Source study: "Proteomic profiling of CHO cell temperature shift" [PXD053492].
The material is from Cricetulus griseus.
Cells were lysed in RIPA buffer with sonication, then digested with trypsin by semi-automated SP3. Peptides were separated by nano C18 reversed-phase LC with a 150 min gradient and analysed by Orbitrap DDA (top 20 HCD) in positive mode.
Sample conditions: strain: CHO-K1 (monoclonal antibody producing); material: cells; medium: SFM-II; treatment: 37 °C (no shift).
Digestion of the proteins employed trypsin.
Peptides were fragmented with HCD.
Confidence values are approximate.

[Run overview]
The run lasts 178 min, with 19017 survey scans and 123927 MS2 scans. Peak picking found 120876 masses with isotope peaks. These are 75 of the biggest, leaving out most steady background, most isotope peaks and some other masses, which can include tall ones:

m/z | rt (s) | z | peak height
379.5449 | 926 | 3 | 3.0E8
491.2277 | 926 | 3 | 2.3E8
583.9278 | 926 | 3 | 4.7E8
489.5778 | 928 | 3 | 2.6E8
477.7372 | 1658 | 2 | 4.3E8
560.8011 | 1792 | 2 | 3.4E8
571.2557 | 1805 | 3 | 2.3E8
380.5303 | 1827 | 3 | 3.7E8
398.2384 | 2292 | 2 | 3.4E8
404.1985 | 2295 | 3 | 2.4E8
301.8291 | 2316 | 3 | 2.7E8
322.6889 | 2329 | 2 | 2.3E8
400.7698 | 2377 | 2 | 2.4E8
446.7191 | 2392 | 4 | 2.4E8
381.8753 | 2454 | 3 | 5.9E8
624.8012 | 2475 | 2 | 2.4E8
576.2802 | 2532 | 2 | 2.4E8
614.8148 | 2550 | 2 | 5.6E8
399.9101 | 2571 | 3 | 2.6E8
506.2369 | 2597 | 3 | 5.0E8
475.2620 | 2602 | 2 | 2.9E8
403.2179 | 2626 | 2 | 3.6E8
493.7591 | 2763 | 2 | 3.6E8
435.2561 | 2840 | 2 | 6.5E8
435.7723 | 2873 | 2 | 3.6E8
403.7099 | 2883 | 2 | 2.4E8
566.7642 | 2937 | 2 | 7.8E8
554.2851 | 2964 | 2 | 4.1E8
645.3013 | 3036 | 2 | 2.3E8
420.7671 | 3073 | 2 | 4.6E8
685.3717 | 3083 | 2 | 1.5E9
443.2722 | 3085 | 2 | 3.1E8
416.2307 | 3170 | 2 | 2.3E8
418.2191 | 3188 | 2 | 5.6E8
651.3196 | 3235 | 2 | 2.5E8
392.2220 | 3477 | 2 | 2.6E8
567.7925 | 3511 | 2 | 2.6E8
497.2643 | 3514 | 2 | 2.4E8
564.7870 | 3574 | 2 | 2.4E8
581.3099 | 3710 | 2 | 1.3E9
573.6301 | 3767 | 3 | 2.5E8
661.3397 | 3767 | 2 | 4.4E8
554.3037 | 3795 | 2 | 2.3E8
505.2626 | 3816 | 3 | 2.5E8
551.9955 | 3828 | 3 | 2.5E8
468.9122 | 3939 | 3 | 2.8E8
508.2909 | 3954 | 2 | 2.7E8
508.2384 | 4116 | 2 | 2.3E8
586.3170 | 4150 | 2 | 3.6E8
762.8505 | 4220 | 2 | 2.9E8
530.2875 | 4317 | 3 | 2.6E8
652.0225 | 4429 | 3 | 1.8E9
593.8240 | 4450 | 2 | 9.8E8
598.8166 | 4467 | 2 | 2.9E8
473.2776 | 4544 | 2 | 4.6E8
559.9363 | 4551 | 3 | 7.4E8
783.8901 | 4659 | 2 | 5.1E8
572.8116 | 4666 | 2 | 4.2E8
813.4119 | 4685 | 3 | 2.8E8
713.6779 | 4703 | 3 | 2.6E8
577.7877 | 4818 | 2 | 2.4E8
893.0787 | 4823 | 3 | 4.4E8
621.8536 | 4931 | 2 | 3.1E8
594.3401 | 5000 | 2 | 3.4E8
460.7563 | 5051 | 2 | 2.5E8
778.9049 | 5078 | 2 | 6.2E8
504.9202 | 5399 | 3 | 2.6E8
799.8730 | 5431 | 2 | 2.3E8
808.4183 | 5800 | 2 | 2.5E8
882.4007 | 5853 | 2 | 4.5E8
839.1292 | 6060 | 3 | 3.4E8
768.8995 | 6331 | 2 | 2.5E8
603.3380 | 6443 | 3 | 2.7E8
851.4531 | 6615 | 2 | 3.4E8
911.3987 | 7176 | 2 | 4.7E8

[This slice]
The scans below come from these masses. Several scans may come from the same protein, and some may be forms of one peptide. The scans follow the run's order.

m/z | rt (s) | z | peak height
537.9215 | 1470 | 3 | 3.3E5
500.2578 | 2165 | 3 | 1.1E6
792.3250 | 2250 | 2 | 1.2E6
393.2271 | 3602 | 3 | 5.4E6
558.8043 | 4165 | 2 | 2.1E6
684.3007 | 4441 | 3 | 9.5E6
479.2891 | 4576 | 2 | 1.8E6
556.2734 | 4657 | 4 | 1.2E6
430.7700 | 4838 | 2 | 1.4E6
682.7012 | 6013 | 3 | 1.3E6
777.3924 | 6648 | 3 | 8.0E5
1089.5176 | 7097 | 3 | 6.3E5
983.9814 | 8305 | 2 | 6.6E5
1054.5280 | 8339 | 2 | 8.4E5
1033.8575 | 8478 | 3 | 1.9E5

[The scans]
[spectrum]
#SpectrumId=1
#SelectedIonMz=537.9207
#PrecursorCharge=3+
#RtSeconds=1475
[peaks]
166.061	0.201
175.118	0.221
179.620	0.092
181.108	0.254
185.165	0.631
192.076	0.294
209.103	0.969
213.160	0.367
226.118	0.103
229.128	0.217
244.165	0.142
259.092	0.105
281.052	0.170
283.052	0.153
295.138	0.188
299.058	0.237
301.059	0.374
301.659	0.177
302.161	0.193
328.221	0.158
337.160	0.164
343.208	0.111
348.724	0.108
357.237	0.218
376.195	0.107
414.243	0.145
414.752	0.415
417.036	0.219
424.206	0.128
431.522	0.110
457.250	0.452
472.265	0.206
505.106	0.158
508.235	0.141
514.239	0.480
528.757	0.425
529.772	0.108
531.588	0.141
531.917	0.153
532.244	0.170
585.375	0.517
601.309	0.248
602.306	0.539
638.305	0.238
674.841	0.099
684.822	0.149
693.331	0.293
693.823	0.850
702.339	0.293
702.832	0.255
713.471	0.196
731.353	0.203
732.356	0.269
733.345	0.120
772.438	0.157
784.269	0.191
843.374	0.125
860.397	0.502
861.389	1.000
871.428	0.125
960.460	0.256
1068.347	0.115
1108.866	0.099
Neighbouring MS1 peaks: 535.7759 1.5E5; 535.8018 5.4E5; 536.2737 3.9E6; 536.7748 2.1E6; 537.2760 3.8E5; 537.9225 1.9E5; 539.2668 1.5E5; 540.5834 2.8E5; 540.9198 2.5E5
Best match: AHQC[+57.0215]GDDDKTRPLV
Match probability: 99%
Source protein: Telomerase RNA component interacting RNase (Trir, A0A3L7HZL9)
Fragment matches:
* 328.22 = y3+
* 585.38 = y5+
* 713.47 = y6+
* 357.24 = y6++
* 414.75 = y7++
* 472.27 = y8++
* 529.77 = y9++
* 638.31 = y11++
* 702.34 = y12++
* 209.10 = b2+
* 337.16 = b3+
* 784.27 = b7+
* 213.16 = y2-H2O+
* 348.72 = y6-NH3++
* 693.33 = y12-H2O++
* 693.82 = y12-NH3++
* 181.11 = a2+
* 531.92 = prec-H2O+++
* 532.24 = prec-NH3+++

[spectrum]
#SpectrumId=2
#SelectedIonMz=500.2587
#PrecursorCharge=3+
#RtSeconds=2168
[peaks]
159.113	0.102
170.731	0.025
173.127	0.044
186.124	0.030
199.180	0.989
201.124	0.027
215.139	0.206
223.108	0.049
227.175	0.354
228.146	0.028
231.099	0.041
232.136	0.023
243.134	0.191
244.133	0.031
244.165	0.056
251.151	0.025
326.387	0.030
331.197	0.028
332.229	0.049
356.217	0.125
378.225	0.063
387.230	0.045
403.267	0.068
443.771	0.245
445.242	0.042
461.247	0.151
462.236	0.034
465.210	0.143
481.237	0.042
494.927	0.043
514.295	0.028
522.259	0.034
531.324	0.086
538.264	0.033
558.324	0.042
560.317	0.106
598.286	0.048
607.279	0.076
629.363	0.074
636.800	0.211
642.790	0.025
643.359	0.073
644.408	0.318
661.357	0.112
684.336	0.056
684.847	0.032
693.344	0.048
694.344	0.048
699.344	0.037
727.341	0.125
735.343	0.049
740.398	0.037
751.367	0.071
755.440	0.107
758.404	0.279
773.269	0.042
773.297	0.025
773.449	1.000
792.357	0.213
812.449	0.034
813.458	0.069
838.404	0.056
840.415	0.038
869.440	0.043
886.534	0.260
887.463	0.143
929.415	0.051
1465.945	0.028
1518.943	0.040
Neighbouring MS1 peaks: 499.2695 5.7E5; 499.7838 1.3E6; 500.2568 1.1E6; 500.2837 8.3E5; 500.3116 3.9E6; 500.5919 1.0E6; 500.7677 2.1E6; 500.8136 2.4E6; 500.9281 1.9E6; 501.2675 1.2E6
Best match: LLTEIHGGAGGSSSGR
Match probability: 90%
Source protein: E2 ubiquitin-conjugating enzyme (Ube2s, A0A9J7GLM8)
Fragment matches:
* 232.14 = y2+
* 607.28 = y7+
* 735.34 = y9+
* 792.36 = y10+
* 929.42 = y11+
* 465.21 = y11++
* 636.80 = y14++
* 693.34 = y15++
* 227.18 = b2+
* 684.34 = y15-H2O++
* 199.18 = a2+
* 481.24 = internal-TEIH
Looks chimeric with: LLELQAGKK/2 at m/z 500.31, with y3+ 332.23, b3+ 356.22, y4+ 403.27, y5+ 531.32, y6+ 644.41, y7+ 773.45, y8+ 886.53

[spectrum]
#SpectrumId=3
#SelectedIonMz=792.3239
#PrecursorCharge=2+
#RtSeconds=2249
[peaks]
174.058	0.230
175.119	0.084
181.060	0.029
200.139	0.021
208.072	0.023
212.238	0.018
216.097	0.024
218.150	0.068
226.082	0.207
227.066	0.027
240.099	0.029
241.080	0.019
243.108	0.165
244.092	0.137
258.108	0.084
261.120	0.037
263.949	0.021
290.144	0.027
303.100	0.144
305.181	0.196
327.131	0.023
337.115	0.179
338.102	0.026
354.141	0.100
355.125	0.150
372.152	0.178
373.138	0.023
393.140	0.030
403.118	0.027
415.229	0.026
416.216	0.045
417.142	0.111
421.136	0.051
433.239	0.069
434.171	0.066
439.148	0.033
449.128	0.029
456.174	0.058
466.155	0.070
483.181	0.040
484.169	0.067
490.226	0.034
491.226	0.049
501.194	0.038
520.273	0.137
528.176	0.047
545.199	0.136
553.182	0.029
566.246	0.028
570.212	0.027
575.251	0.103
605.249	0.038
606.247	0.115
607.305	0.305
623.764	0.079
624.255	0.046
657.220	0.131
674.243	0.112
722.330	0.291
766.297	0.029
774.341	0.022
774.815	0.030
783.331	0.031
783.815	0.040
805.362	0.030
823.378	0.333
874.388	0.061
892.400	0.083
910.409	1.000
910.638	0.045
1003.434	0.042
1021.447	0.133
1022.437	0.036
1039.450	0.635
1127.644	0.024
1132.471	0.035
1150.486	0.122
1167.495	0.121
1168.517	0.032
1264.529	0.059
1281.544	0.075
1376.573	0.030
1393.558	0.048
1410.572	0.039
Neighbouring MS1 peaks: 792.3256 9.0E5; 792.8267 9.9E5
Best match: [+42.0106]-MENQESTDSSQSAK
Match probability: 99%
Source protein: ADP-sugar pyrophosphatase (Nudt5, A0A8C2LLD2)
Fragment matches:
* 218.15 = y2+
* 305.18 = y3+
* 433.24 = y4+
* 520.27 = y5+
* 607.31 = y6+
* 722.33 = y7+
* 823.38 = y8+
* 910.41 = y9+
* 1039.45 = y10+
* 1281.54 = y12+
* 174.06 = b1+
* 303.10 = b2+
* 417.14 = b3+
* 545.20 = b4+
* 674.24 = b5+
* 200.14 = y2-H2O+
* 415.23 = y4-H2O+
* 416.22 = y4-NH3+
* 805.36 = y8-H2O+
* 892.40 = y9-H2O+
* 1021.45 = y10-H2O+
* 1150.49 = y11-NH3+
* 575.25 = y11-H2O++
* 1264.53 = y12-NH3+
* 1393.56 = y13-NH3+
* 528.18 = b4-NH3+
* 657.22 = b5-NH3+
* 783.82 = prec-NH3++
* 216.10 = internal-SQ
* 226.08 = internal-EN-H2O
* 240.10 = internal-QE-H2O
* 243.11 = internal-NQ
* 244.09 = internal-EN
* 258.11 = internal-QE
* 354.14 = internal-ENQ-H2O
* 372.15 = internal-ENQ
* 501.19 = internal-ENQE

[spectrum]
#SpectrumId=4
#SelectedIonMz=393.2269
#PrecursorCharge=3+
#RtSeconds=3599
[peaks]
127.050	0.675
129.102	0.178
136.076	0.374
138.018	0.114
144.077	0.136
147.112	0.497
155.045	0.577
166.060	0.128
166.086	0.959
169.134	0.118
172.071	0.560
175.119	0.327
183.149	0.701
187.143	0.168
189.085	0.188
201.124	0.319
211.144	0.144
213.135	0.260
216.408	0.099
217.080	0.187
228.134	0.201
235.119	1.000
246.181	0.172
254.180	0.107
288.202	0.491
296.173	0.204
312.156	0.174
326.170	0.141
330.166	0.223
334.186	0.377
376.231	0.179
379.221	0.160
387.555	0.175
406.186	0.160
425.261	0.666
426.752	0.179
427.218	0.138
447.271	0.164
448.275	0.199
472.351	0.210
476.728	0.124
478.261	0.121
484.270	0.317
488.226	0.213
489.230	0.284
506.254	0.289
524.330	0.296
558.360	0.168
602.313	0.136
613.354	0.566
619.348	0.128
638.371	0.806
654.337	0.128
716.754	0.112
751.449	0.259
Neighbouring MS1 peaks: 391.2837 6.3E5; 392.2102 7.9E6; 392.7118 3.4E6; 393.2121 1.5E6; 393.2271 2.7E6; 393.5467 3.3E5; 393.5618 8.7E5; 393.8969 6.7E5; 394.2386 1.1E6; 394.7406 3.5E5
Best match: [-17.0265]-QTSQLIVHLR
Match probability: 60%
Other possibilities: LSKQTLMEVK picked at isotope +1, 5%
Different peptides fit this precursor.
Source protein: Zinc finger protein with KRAB and SCAN domains 7 isoform X1 (Zkscan7, A0A8C2MCF1), if the peptide is right
Fragment matches, assuming the first:
* 175.12 = y1+
* 288.20 = y2+
* 425.26 = y3+
* 213.14 = y3++
* 524.33 = y4+
* 654.34 = b6+
* 387.56 = prec-NH3+++

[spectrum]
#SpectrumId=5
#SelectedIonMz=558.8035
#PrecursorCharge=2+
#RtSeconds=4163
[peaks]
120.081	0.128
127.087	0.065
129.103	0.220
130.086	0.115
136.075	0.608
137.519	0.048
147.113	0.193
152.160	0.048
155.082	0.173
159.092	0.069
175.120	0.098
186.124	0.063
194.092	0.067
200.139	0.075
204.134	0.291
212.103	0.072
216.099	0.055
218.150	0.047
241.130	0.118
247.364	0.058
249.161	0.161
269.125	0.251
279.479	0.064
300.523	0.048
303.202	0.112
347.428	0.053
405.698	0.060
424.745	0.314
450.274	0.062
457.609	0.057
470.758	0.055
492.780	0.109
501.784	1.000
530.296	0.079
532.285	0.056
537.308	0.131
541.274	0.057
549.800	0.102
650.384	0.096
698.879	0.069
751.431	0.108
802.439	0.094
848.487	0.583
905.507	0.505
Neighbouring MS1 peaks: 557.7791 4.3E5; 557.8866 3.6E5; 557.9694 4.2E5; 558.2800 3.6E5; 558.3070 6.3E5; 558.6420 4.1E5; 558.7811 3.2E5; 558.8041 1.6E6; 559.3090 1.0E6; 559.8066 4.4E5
Best match: GGPGPTLSFVGK
Match probability: 99%
Source protein: Telomerase RNA component interacting RNase (Trir, A0A3L7HZL9)
Fragment matches:
* 147.11 = y1+
* 204.13 = y2+
* 303.20 = y3+
* 450.27 = y4+
* 537.31 = y5+
* 650.38 = y6+
* 751.43 = y7+
* 848.49 = y8+
* 424.75 = y8++
* 905.51 = y9+
* 501.78 = y10++
* 530.30 = y11++
* 212.10 = b3+
* 269.13 = b4+
* 129.10 = y1-H2O+
* 130.09 = y1-NH3+
* 186.12 = y2-H2O+
* 492.78 = y10-H2O++
* 194.09 = b3-H2O+
* 241.13 = a4+
* 549.80 = prec-H2O++
* 127.09 = internal-GP-CO
* 155.08 = internal-GP
* 120.08 = imm(F)

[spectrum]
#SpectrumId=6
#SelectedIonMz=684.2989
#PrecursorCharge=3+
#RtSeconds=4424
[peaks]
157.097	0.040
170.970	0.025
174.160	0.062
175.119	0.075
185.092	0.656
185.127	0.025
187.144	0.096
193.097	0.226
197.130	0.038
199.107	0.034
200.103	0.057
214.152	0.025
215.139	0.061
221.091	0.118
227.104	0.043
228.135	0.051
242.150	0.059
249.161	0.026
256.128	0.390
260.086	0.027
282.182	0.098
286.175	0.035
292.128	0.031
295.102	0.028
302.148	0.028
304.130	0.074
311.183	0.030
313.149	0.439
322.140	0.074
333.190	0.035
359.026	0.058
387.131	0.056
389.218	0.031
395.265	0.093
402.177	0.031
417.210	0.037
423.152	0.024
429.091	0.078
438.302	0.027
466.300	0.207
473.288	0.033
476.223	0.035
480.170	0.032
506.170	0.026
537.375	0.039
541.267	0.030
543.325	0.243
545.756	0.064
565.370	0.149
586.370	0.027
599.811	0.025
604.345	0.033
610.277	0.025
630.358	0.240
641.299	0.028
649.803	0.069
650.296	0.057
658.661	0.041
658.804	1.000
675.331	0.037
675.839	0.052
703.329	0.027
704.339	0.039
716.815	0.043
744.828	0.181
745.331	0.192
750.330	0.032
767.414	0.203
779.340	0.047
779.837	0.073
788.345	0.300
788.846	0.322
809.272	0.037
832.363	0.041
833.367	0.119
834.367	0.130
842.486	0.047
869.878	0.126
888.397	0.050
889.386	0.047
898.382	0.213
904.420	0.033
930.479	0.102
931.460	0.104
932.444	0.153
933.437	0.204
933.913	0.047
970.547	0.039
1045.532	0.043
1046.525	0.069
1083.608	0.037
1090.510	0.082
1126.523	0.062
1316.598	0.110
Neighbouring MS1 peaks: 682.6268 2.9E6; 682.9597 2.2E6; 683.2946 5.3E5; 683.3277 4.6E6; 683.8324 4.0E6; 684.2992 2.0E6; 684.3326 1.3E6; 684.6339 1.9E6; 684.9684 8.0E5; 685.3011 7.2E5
Best match: [+42.0106]-AAAGYSGDPEC[+57.0215]YHSPLASR
Match probability: 99%
Source protein: Adenylosuccinate lyase (ADSL, D0UZH8)
Fragment matches:
* 175.12 = y1+
* 333.19 = y3+
* 543.33 = y5+
* 630.36 = y6+
* 767.41 = y7+
* 930.48 = y8+
* 1090.51 = y9+
* 545.76 = y9++
* 610.28 = y10++
* 1316.60 = y11+
* 658.80 = y11++
* 744.83 = y13++
* 788.35 = y14++
* 869.88 = y15++
* 898.38 = y16++
* 933.91 = y17++
* 185.09 = b2+
* 256.13 = b3+
* 313.15 = b4+
* 649.80 = y11-H2O++
* 650.30 = y11-NH3++
* 779.34 = y14-H2O++
* 779.84 = y14-NH3++
* 889.39 = y16-H2O++
* 157.10 = a2+
* 228.14 = a3+
* 185.13 = internal-LA
* 193.10 = internal-GY-CO
* 199.11 = internal-PE-CO
* 200.10 = internal-AAG
* 221.09 = internal-GY
* 227.10 = internal-PE
* 260.09 = internal-SGD
* 282.18 = internal-PLA
* 292.13 = internal-AGY
* 387.13 = internal-PEC[+57.0215]
* 423.15 = internal-YSGD
* 745.33 = y13++ isotope
* 788.85 = y14++ isotope

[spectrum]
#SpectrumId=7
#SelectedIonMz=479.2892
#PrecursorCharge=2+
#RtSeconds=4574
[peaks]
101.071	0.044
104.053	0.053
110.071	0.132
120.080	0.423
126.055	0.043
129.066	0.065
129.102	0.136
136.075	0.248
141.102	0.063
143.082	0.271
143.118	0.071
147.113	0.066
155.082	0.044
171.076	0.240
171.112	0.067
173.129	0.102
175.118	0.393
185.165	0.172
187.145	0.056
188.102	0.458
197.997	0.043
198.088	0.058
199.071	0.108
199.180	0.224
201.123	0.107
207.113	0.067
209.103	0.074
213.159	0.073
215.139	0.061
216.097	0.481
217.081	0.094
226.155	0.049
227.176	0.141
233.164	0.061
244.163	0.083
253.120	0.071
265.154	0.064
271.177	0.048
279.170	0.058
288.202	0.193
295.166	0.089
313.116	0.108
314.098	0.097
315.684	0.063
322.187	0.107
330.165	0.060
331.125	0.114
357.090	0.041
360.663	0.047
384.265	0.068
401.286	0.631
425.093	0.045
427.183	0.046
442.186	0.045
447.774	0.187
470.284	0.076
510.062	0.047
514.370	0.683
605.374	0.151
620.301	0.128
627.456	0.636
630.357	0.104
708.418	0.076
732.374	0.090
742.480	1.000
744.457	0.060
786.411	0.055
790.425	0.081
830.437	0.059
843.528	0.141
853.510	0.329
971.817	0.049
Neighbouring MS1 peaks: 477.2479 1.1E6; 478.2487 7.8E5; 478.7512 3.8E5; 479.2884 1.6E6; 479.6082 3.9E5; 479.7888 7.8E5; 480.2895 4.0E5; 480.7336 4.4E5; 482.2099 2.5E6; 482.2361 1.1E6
Best match: NTDLIILR
Match probability: 99%
Source protein: Adenylosuccinate lyase (ADSL, D0UZH8)
Fragment matches:
* 175.12 = y1+
* 288.20 = y2+
* 401.29 = y3+
* 514.37 = y4+
* 627.46 = y5+
* 742.48 = y6+
* 843.53 = y7+
* 216.10 = b2+
* 331.13 = b3+
* 271.18 = y2-NH3+
* 198.09 = b2-H2O+
* 199.07 = b2-NH3+
* 313.12 = b3-H2O+
* 314.10 = b3-NH3+
* 427.18 = b4-NH3+
* 188.10 = a2+
* 470.28 = prec-H2O++
* 199.18 = internal-LI-CO
* 217.08 = internal-TD
* 227.18 = internal-LI
* 330.17 = internal-TDL

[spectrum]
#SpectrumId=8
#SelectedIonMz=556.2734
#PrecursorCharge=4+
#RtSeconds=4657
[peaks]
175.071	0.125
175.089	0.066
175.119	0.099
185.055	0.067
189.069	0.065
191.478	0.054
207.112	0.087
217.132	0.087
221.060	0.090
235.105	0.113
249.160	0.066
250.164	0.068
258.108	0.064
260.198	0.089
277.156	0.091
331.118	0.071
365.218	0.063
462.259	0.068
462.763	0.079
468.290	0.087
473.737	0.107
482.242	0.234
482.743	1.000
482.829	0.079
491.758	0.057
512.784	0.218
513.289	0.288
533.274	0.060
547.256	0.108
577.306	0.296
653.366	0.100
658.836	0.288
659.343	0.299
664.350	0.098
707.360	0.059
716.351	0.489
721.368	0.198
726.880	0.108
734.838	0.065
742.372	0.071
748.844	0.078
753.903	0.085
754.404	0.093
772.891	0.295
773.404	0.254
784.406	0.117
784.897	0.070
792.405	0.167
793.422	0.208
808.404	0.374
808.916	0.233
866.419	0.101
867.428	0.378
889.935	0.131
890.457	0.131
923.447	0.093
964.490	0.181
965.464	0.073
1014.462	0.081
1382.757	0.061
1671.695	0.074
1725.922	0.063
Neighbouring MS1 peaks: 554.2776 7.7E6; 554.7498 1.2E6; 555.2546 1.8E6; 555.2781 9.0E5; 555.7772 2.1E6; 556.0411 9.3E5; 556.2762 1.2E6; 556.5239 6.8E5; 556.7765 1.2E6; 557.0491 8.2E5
Best match: DSQLYALDYETLTRPHSGR
Match probability: 99%
Source protein: 28S ribosomal protein S34, mitochondrial (Mrps34, G3HBN7)
Fragment matches:
* 175.12 = y1+
* 462.26 = y8++
* 512.78 = y9++
* 577.31 = y10++
* 658.84 = y11++
* 716.35 = y12++
* 772.89 = y13++
* 808.40 = y14++
* 889.94 = y15++
* 331.12 = b3+
* 185.06 = b2-H2O+
* 175.07 = a2+
* 468.29 = internal-LTRP
* 462.76 = y8++ isotope
* 659.34 = y11++ isotope

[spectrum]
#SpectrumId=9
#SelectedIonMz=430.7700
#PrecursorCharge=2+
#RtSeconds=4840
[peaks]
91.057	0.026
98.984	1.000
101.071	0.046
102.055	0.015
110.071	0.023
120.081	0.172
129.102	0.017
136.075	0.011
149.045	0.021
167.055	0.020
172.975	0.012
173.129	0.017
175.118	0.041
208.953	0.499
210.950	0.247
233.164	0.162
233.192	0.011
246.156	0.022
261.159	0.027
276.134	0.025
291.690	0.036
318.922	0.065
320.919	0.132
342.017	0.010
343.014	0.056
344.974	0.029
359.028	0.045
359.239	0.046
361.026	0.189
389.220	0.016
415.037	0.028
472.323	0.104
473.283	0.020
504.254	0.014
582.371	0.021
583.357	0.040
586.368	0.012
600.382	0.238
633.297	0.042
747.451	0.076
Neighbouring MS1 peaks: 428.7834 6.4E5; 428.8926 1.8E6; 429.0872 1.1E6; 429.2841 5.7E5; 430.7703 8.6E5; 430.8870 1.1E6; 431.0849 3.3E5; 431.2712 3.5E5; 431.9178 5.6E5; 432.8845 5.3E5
Best match: LFQLLAR
Match probability: 99%
Source protein: 28S ribosomal protein S34, mitochondrial (Mrps34, G3HBN7)
Fragment matches:
* 175.12 = y1+
* 246.16 = y2+
* 359.24 = y3+
* 472.32 = y4+
* 600.38 = y5+
* 747.45 = y6+
* 261.16 = b2+
* 389.22 = b3+
* 583.36 = y5-NH3+
* 233.16 = a2+
* 101.07 = imm(Q)
* 120.08 = imm(F)

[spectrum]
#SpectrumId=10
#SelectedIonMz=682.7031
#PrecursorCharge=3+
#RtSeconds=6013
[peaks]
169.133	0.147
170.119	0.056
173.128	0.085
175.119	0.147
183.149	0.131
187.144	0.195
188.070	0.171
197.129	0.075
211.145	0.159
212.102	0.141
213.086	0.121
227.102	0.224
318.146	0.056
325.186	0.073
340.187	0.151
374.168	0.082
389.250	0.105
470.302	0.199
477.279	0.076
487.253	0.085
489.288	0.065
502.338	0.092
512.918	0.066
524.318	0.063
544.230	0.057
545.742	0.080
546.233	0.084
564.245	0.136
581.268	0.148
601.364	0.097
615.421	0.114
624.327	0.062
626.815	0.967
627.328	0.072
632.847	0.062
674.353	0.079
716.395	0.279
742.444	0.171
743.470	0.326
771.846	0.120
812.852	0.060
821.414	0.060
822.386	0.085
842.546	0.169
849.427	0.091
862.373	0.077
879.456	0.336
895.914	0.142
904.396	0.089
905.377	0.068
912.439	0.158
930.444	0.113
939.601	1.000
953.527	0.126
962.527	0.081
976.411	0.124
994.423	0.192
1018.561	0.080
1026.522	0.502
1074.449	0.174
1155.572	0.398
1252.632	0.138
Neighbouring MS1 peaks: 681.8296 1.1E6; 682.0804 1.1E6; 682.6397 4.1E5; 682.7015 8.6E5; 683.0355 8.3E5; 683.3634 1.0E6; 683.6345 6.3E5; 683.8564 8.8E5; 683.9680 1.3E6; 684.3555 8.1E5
Best match: QHDLSPDSNLPVQLLTIR
Match probability: 99%
Source protein: E3 ubiquitin-protein ligase TM129 isoform X1 (Tmem129, G3HK79)
Fragment matches:
* 175.12 = y1+
* 389.25 = y3+
* 502.34 = y4+
* 615.42 = y5+
* 743.47 = y6+
* 842.55 = y7+
* 939.60 = y8+
* 470.30 = y8++
* 581.27 = b5+
* 994.42 = b9+
* 564.25 = b5-NH3+
* 862.37 = b8-H2O+
* 976.41 = b9-H2O+
* 545.74 = b10-NH3++
* 325.19 = internal-NLP

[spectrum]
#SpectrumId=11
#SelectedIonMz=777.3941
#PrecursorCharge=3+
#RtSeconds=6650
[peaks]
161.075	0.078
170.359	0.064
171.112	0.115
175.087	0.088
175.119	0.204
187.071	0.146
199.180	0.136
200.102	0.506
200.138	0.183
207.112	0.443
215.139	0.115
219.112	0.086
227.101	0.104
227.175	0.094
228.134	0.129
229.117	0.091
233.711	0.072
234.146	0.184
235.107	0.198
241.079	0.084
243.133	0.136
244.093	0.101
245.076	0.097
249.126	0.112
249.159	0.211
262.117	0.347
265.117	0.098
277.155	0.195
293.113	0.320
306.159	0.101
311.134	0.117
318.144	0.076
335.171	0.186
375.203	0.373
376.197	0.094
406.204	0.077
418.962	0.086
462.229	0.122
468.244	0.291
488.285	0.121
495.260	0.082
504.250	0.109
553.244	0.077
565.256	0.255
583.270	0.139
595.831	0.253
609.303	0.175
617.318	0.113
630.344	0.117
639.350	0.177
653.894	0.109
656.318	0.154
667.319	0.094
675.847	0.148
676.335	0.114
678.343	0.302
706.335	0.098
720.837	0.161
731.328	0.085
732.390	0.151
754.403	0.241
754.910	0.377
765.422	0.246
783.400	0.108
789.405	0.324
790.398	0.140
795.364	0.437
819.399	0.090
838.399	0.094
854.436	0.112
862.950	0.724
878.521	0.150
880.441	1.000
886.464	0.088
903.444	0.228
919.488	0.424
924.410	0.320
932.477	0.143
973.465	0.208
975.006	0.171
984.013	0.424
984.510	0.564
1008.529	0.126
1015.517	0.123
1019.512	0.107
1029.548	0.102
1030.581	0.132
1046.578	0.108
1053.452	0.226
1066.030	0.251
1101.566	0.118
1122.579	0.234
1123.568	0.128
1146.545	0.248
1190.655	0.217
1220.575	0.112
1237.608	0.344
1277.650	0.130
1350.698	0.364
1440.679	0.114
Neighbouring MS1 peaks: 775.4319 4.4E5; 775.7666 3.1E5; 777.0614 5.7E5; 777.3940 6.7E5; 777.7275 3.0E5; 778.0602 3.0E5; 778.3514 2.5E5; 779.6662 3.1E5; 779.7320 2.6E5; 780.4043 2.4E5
Best match: GAAYEIFNIIDNKPSIDSFSK picked at isotope +1
Match probability: 99%
Source protein: ATP-dependent translocase ABCB1 (ABCB1, P21448)
Fragment matches:
* 234.15 = y2+
* 468.24 = y4+
* 583.27 = y5+
* 783.40 = y7+
* 880.44 = y8+
* 1008.53 = y9+
* 1122.58 = y10+
* 1237.61 = y11+
* 1350.70 = y12+
* 675.85 = y12++
* 732.39 = y13++
* 789.41 = y14++
* 862.95 = y15++
* 919.49 = y16++
* 984.01 = y17++
* 200.10 = b3+
* 565.26 = y5-H2O+
* 678.34 = y6-H2O+
* 1220.58 = y11-NH3+
* 854.44 = y15-NH3++
* 975.01 = y17-H2O++
* 375.20 = internal-IFN
* 488.29 = internal-IFNI
* 984.51 = y17++ isotope

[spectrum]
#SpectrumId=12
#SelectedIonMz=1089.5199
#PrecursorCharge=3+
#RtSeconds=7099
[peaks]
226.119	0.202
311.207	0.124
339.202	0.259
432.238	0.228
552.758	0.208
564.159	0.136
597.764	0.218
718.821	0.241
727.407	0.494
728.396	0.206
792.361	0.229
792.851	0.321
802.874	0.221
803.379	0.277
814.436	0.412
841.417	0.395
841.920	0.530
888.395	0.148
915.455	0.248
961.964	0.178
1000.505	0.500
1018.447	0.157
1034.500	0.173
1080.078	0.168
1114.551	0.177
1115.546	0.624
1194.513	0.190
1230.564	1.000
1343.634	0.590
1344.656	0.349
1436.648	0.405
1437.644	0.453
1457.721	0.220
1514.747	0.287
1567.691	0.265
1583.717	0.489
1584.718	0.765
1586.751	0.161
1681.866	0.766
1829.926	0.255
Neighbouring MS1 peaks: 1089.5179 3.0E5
Best match: QFRPPMGGYC[+57.0215]LEFPAGLIDDGESPEAAALR picked at isotope +2
Match probability: 90%
Source protein: ADP-sugar pyrophosphatase (Nudt5, A0A8C2LLD2)
Fragment matches:
* 727.41 = y7+
* 814.44 = y8+
* 1000.51 = y10+
* 1115.55 = y11+
* 1230.56 = y12+
* 1343.63 = y13+
* 1681.87 = y17+
* 841.42 = y17++
* 432.24 = b3+
* 1034.50 = b9+
* 1194.51 = b10+
* 597.76 = b10++
* 1436.65 = b12+
* 718.82 = b12++
* 1583.72 = b13+
* 792.36 = b13++
* 226.12 = internal-PAG
* 339.20 = internal-PAGL
* 841.92 = y17++ isotope
* 1437.64 = b12+ isotope
* 1584.72 = b13+ isotope

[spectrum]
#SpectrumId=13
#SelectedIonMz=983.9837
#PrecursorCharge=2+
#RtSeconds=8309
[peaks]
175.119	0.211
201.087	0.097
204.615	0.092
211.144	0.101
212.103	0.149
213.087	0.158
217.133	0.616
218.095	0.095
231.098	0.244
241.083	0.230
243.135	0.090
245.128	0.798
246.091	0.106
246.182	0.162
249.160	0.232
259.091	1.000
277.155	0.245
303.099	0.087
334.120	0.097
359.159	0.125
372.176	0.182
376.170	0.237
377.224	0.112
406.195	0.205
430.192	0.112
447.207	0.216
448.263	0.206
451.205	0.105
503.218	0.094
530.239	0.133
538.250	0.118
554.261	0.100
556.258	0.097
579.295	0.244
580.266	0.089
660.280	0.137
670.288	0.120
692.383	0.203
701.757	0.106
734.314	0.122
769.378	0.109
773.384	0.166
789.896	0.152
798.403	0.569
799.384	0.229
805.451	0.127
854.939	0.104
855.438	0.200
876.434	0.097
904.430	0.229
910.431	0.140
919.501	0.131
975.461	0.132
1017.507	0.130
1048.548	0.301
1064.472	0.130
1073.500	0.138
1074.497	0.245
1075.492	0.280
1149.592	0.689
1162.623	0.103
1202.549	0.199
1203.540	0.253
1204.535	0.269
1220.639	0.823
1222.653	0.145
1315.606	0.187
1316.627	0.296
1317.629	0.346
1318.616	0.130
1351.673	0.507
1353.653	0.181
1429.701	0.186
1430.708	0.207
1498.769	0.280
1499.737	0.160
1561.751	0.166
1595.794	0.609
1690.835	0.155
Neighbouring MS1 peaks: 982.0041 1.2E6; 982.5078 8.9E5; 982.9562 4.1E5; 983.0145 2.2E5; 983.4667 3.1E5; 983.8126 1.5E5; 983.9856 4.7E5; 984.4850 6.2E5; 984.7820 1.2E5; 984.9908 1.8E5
Best match: EELPFMATENIIMAMVK
Match probability: 99%
Source protein: Adenylosuccinate lyase (ADSL, D0UZH8)
Fragment matches:
* 246.18 = y2+
* 377.22 = y3+
* 448.26 = y4+
* 579.30 = y5+
* 692.38 = y6+
* 805.45 = y7+
* 919.50 = y8+
* 1048.55 = y9+
* 1149.59 = y10+
* 1220.64 = y11+
* 1351.67 = y12+
* 1498.77 = y13+
* 1595.79 = y14+
* 798.40 = y14++
* 854.94 = y15++
* 259.09 = b2+
* 372.18 = b3+
* 789.90 = y14-NH3++
* 241.08 = b2-H2O+
* 231.10 = a2+
* 975.46 = prec-NH3++
* 211.14 = internal-LP
* 217.13 = internal-PF-CO
* 243.14 = internal-EL
* 245.13 = internal-PF
* 376.17 = internal-PFM
* 447.21 = internal-PFMA
* 855.44 = y15++ isotope

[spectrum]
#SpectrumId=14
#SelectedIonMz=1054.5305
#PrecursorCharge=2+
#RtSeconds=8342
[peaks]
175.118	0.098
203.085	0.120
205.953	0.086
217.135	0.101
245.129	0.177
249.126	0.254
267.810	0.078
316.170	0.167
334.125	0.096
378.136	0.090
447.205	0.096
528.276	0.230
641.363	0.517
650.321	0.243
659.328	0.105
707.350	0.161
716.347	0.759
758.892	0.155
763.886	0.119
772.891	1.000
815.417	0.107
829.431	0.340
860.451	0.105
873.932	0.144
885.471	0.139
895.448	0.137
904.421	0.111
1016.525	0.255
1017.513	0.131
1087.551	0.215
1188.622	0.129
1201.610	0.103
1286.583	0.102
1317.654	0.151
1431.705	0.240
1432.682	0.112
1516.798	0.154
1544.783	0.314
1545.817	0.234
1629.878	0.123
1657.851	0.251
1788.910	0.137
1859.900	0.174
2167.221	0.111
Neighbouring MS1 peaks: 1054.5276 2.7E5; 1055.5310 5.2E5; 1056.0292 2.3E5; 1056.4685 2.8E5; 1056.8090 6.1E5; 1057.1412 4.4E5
Best match: IREELPFMATENIIMAMV
Match probability: 99%
Source protein: Adenylosuccinate lyase (ADSL, D0UZH8)
Fragment matches:
* 249.13 = y2+
* 528.28 = b4+
* 641.36 = b5+
* 885.47 = b7+
* 1016.53 = b8+
* 1087.55 = b9+
* 1188.62 = b10+
* 1317.65 = b11+
* 659.33 = b11++
* 1431.71 = b12+
* 716.35 = b12++
* 1544.78 = b13+
* 772.89 = b13++
* 1657.85 = b14+
* 829.43 = b14++
* 1788.91 = b15+
* 650.32 = b11-H2O++
* 707.35 = b12-H2O++
* 763.89 = b13-H2O++
* 203.09 = internal-MA
* 217.14 = internal-PF-CO
* 245.13 = internal-PF
* 316.17 = internal-IMA
* 334.13 = internal-MAM
* 447.21 = internal-PFMA

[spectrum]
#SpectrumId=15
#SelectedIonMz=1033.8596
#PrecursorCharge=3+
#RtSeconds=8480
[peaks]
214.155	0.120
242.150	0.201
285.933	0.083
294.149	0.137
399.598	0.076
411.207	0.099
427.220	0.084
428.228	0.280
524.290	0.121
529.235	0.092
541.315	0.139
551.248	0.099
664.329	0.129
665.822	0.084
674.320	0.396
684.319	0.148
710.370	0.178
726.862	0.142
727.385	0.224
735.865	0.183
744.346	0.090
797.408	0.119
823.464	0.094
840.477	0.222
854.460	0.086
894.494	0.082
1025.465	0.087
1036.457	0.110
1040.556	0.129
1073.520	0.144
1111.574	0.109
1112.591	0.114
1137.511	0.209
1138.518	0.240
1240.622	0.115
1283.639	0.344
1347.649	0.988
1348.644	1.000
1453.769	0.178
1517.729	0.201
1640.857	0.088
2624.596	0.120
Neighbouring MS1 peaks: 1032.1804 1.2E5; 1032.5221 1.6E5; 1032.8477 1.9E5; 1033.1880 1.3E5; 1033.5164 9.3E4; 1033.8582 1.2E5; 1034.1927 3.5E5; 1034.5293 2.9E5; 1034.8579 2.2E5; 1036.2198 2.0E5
Best match: QLWLWLAEAEQTLGLPITDEQIQEM[+15.9949]K
Match probability: 99%
Source protein: Adenylosuccinate lyase (ADSL, D0UZH8)
Fragment matches:
* 294.15 = y2+
* 551.25 = y4+
* 664.33 = y5+
* 1036.46 = y8+
* 1137.51 = y9+
* 1347.65 = y11+
* 674.32 = y11++
* 1517.73 = y13+
* 242.15 = b2+
* 428.23 = b3+
* 541.32 = b4+
* 727.39 = b5+
* 840.48 = b6+
* 1040.56 = b8+
* 1111.57 = b9+
* 1240.62 = b10+
* 1283.64 = y11-CH4SO+
* 665.82 = y11-NH3++
* 411.21 = b3-NH3+
* 524.29 = b4-NH3+
* 710.37 = b5-NH3+
* 823.46 = b6-NH3+
* 894.49 = b7-NH3+
* 214.16 = a2+
* 427.22 = internal-PITD
* 684.32 = internal-PITDEQ
* 1138.52 = y9+ isotope
* 1348.64 = y11+ isotope

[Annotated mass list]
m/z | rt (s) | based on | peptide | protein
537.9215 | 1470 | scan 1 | AHQC[+57.0215]GDDDKTRPLV | Trir
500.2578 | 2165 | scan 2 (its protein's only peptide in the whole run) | LLTEIHGGAGGSSSGR | Ube2s (rests on one peptide)
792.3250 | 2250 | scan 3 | [+42.0106]-MENQESTDSSQSAK | Nudt5
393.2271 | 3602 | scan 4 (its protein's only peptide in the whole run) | [-17.0265]-QTSQLIVHLR (uncertain) | Zkscan7, if the peptide is right (rests on one peptide)
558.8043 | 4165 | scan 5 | GGPGPTLSFVGK | Trir
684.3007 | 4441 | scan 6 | [+42.0106]-AAAGYSGDPEC[+57.0215]YHSPLASR | ADSL
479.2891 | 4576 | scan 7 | NTDLIILR | ADSL
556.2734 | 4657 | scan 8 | DSQLYALDYETLTRPHSGR | Mrps34
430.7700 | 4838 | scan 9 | LFQLLAR | Mrps34
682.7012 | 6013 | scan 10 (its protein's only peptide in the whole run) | QHDLSPDSNLPVQLLTIR | Tmem129 (rests on one peptide)
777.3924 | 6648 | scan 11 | GAAYEIFNIIDNKPSIDSFSK picked at isotope +1 | ABCB1
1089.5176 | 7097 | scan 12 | QFRPPMGGYC[+57.0215]LEFPAGLIDDGESPEAAALR picked at isotope +2 | Nudt5
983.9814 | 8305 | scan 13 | EELPFMATENIIMAMVK | ADSL
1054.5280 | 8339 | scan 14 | IREELPFMATENIIMAMV | ADSL
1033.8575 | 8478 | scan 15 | QLWLWLAEAEQTLGLPITDEQIQEM[+15.9949]K | ADSL

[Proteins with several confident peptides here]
- Scans 1 and 5: 2 peptides of Telomerase RNA component interacting RNase (Trir, A0A3L7HZL9). These scans cover residues 104-115 and 159-172 of its 173 residues.
- Scans 3 and 12: 2 peptides of ADP-sugar pyrophosphatase (Nudt5, A0A8C2LLD2). These scans cover residues 1-14 and 82-111 of its 219 residues.
- Scans 6, 7, 13, 14 and 15: 5 peptides of Adenylosuccinate lyase (ADSL, D0UZH8). These scans cover residues 2-20, 41-66, 118-125 and 373-391 of its 484 residues.
- Scans 8 and 9: 2 peptides of 28S ribosomal protein S34, mitochondrial (Mrps34, G3HBN7). These scans cover residues 30-48 and 64-70 of its 218 residues.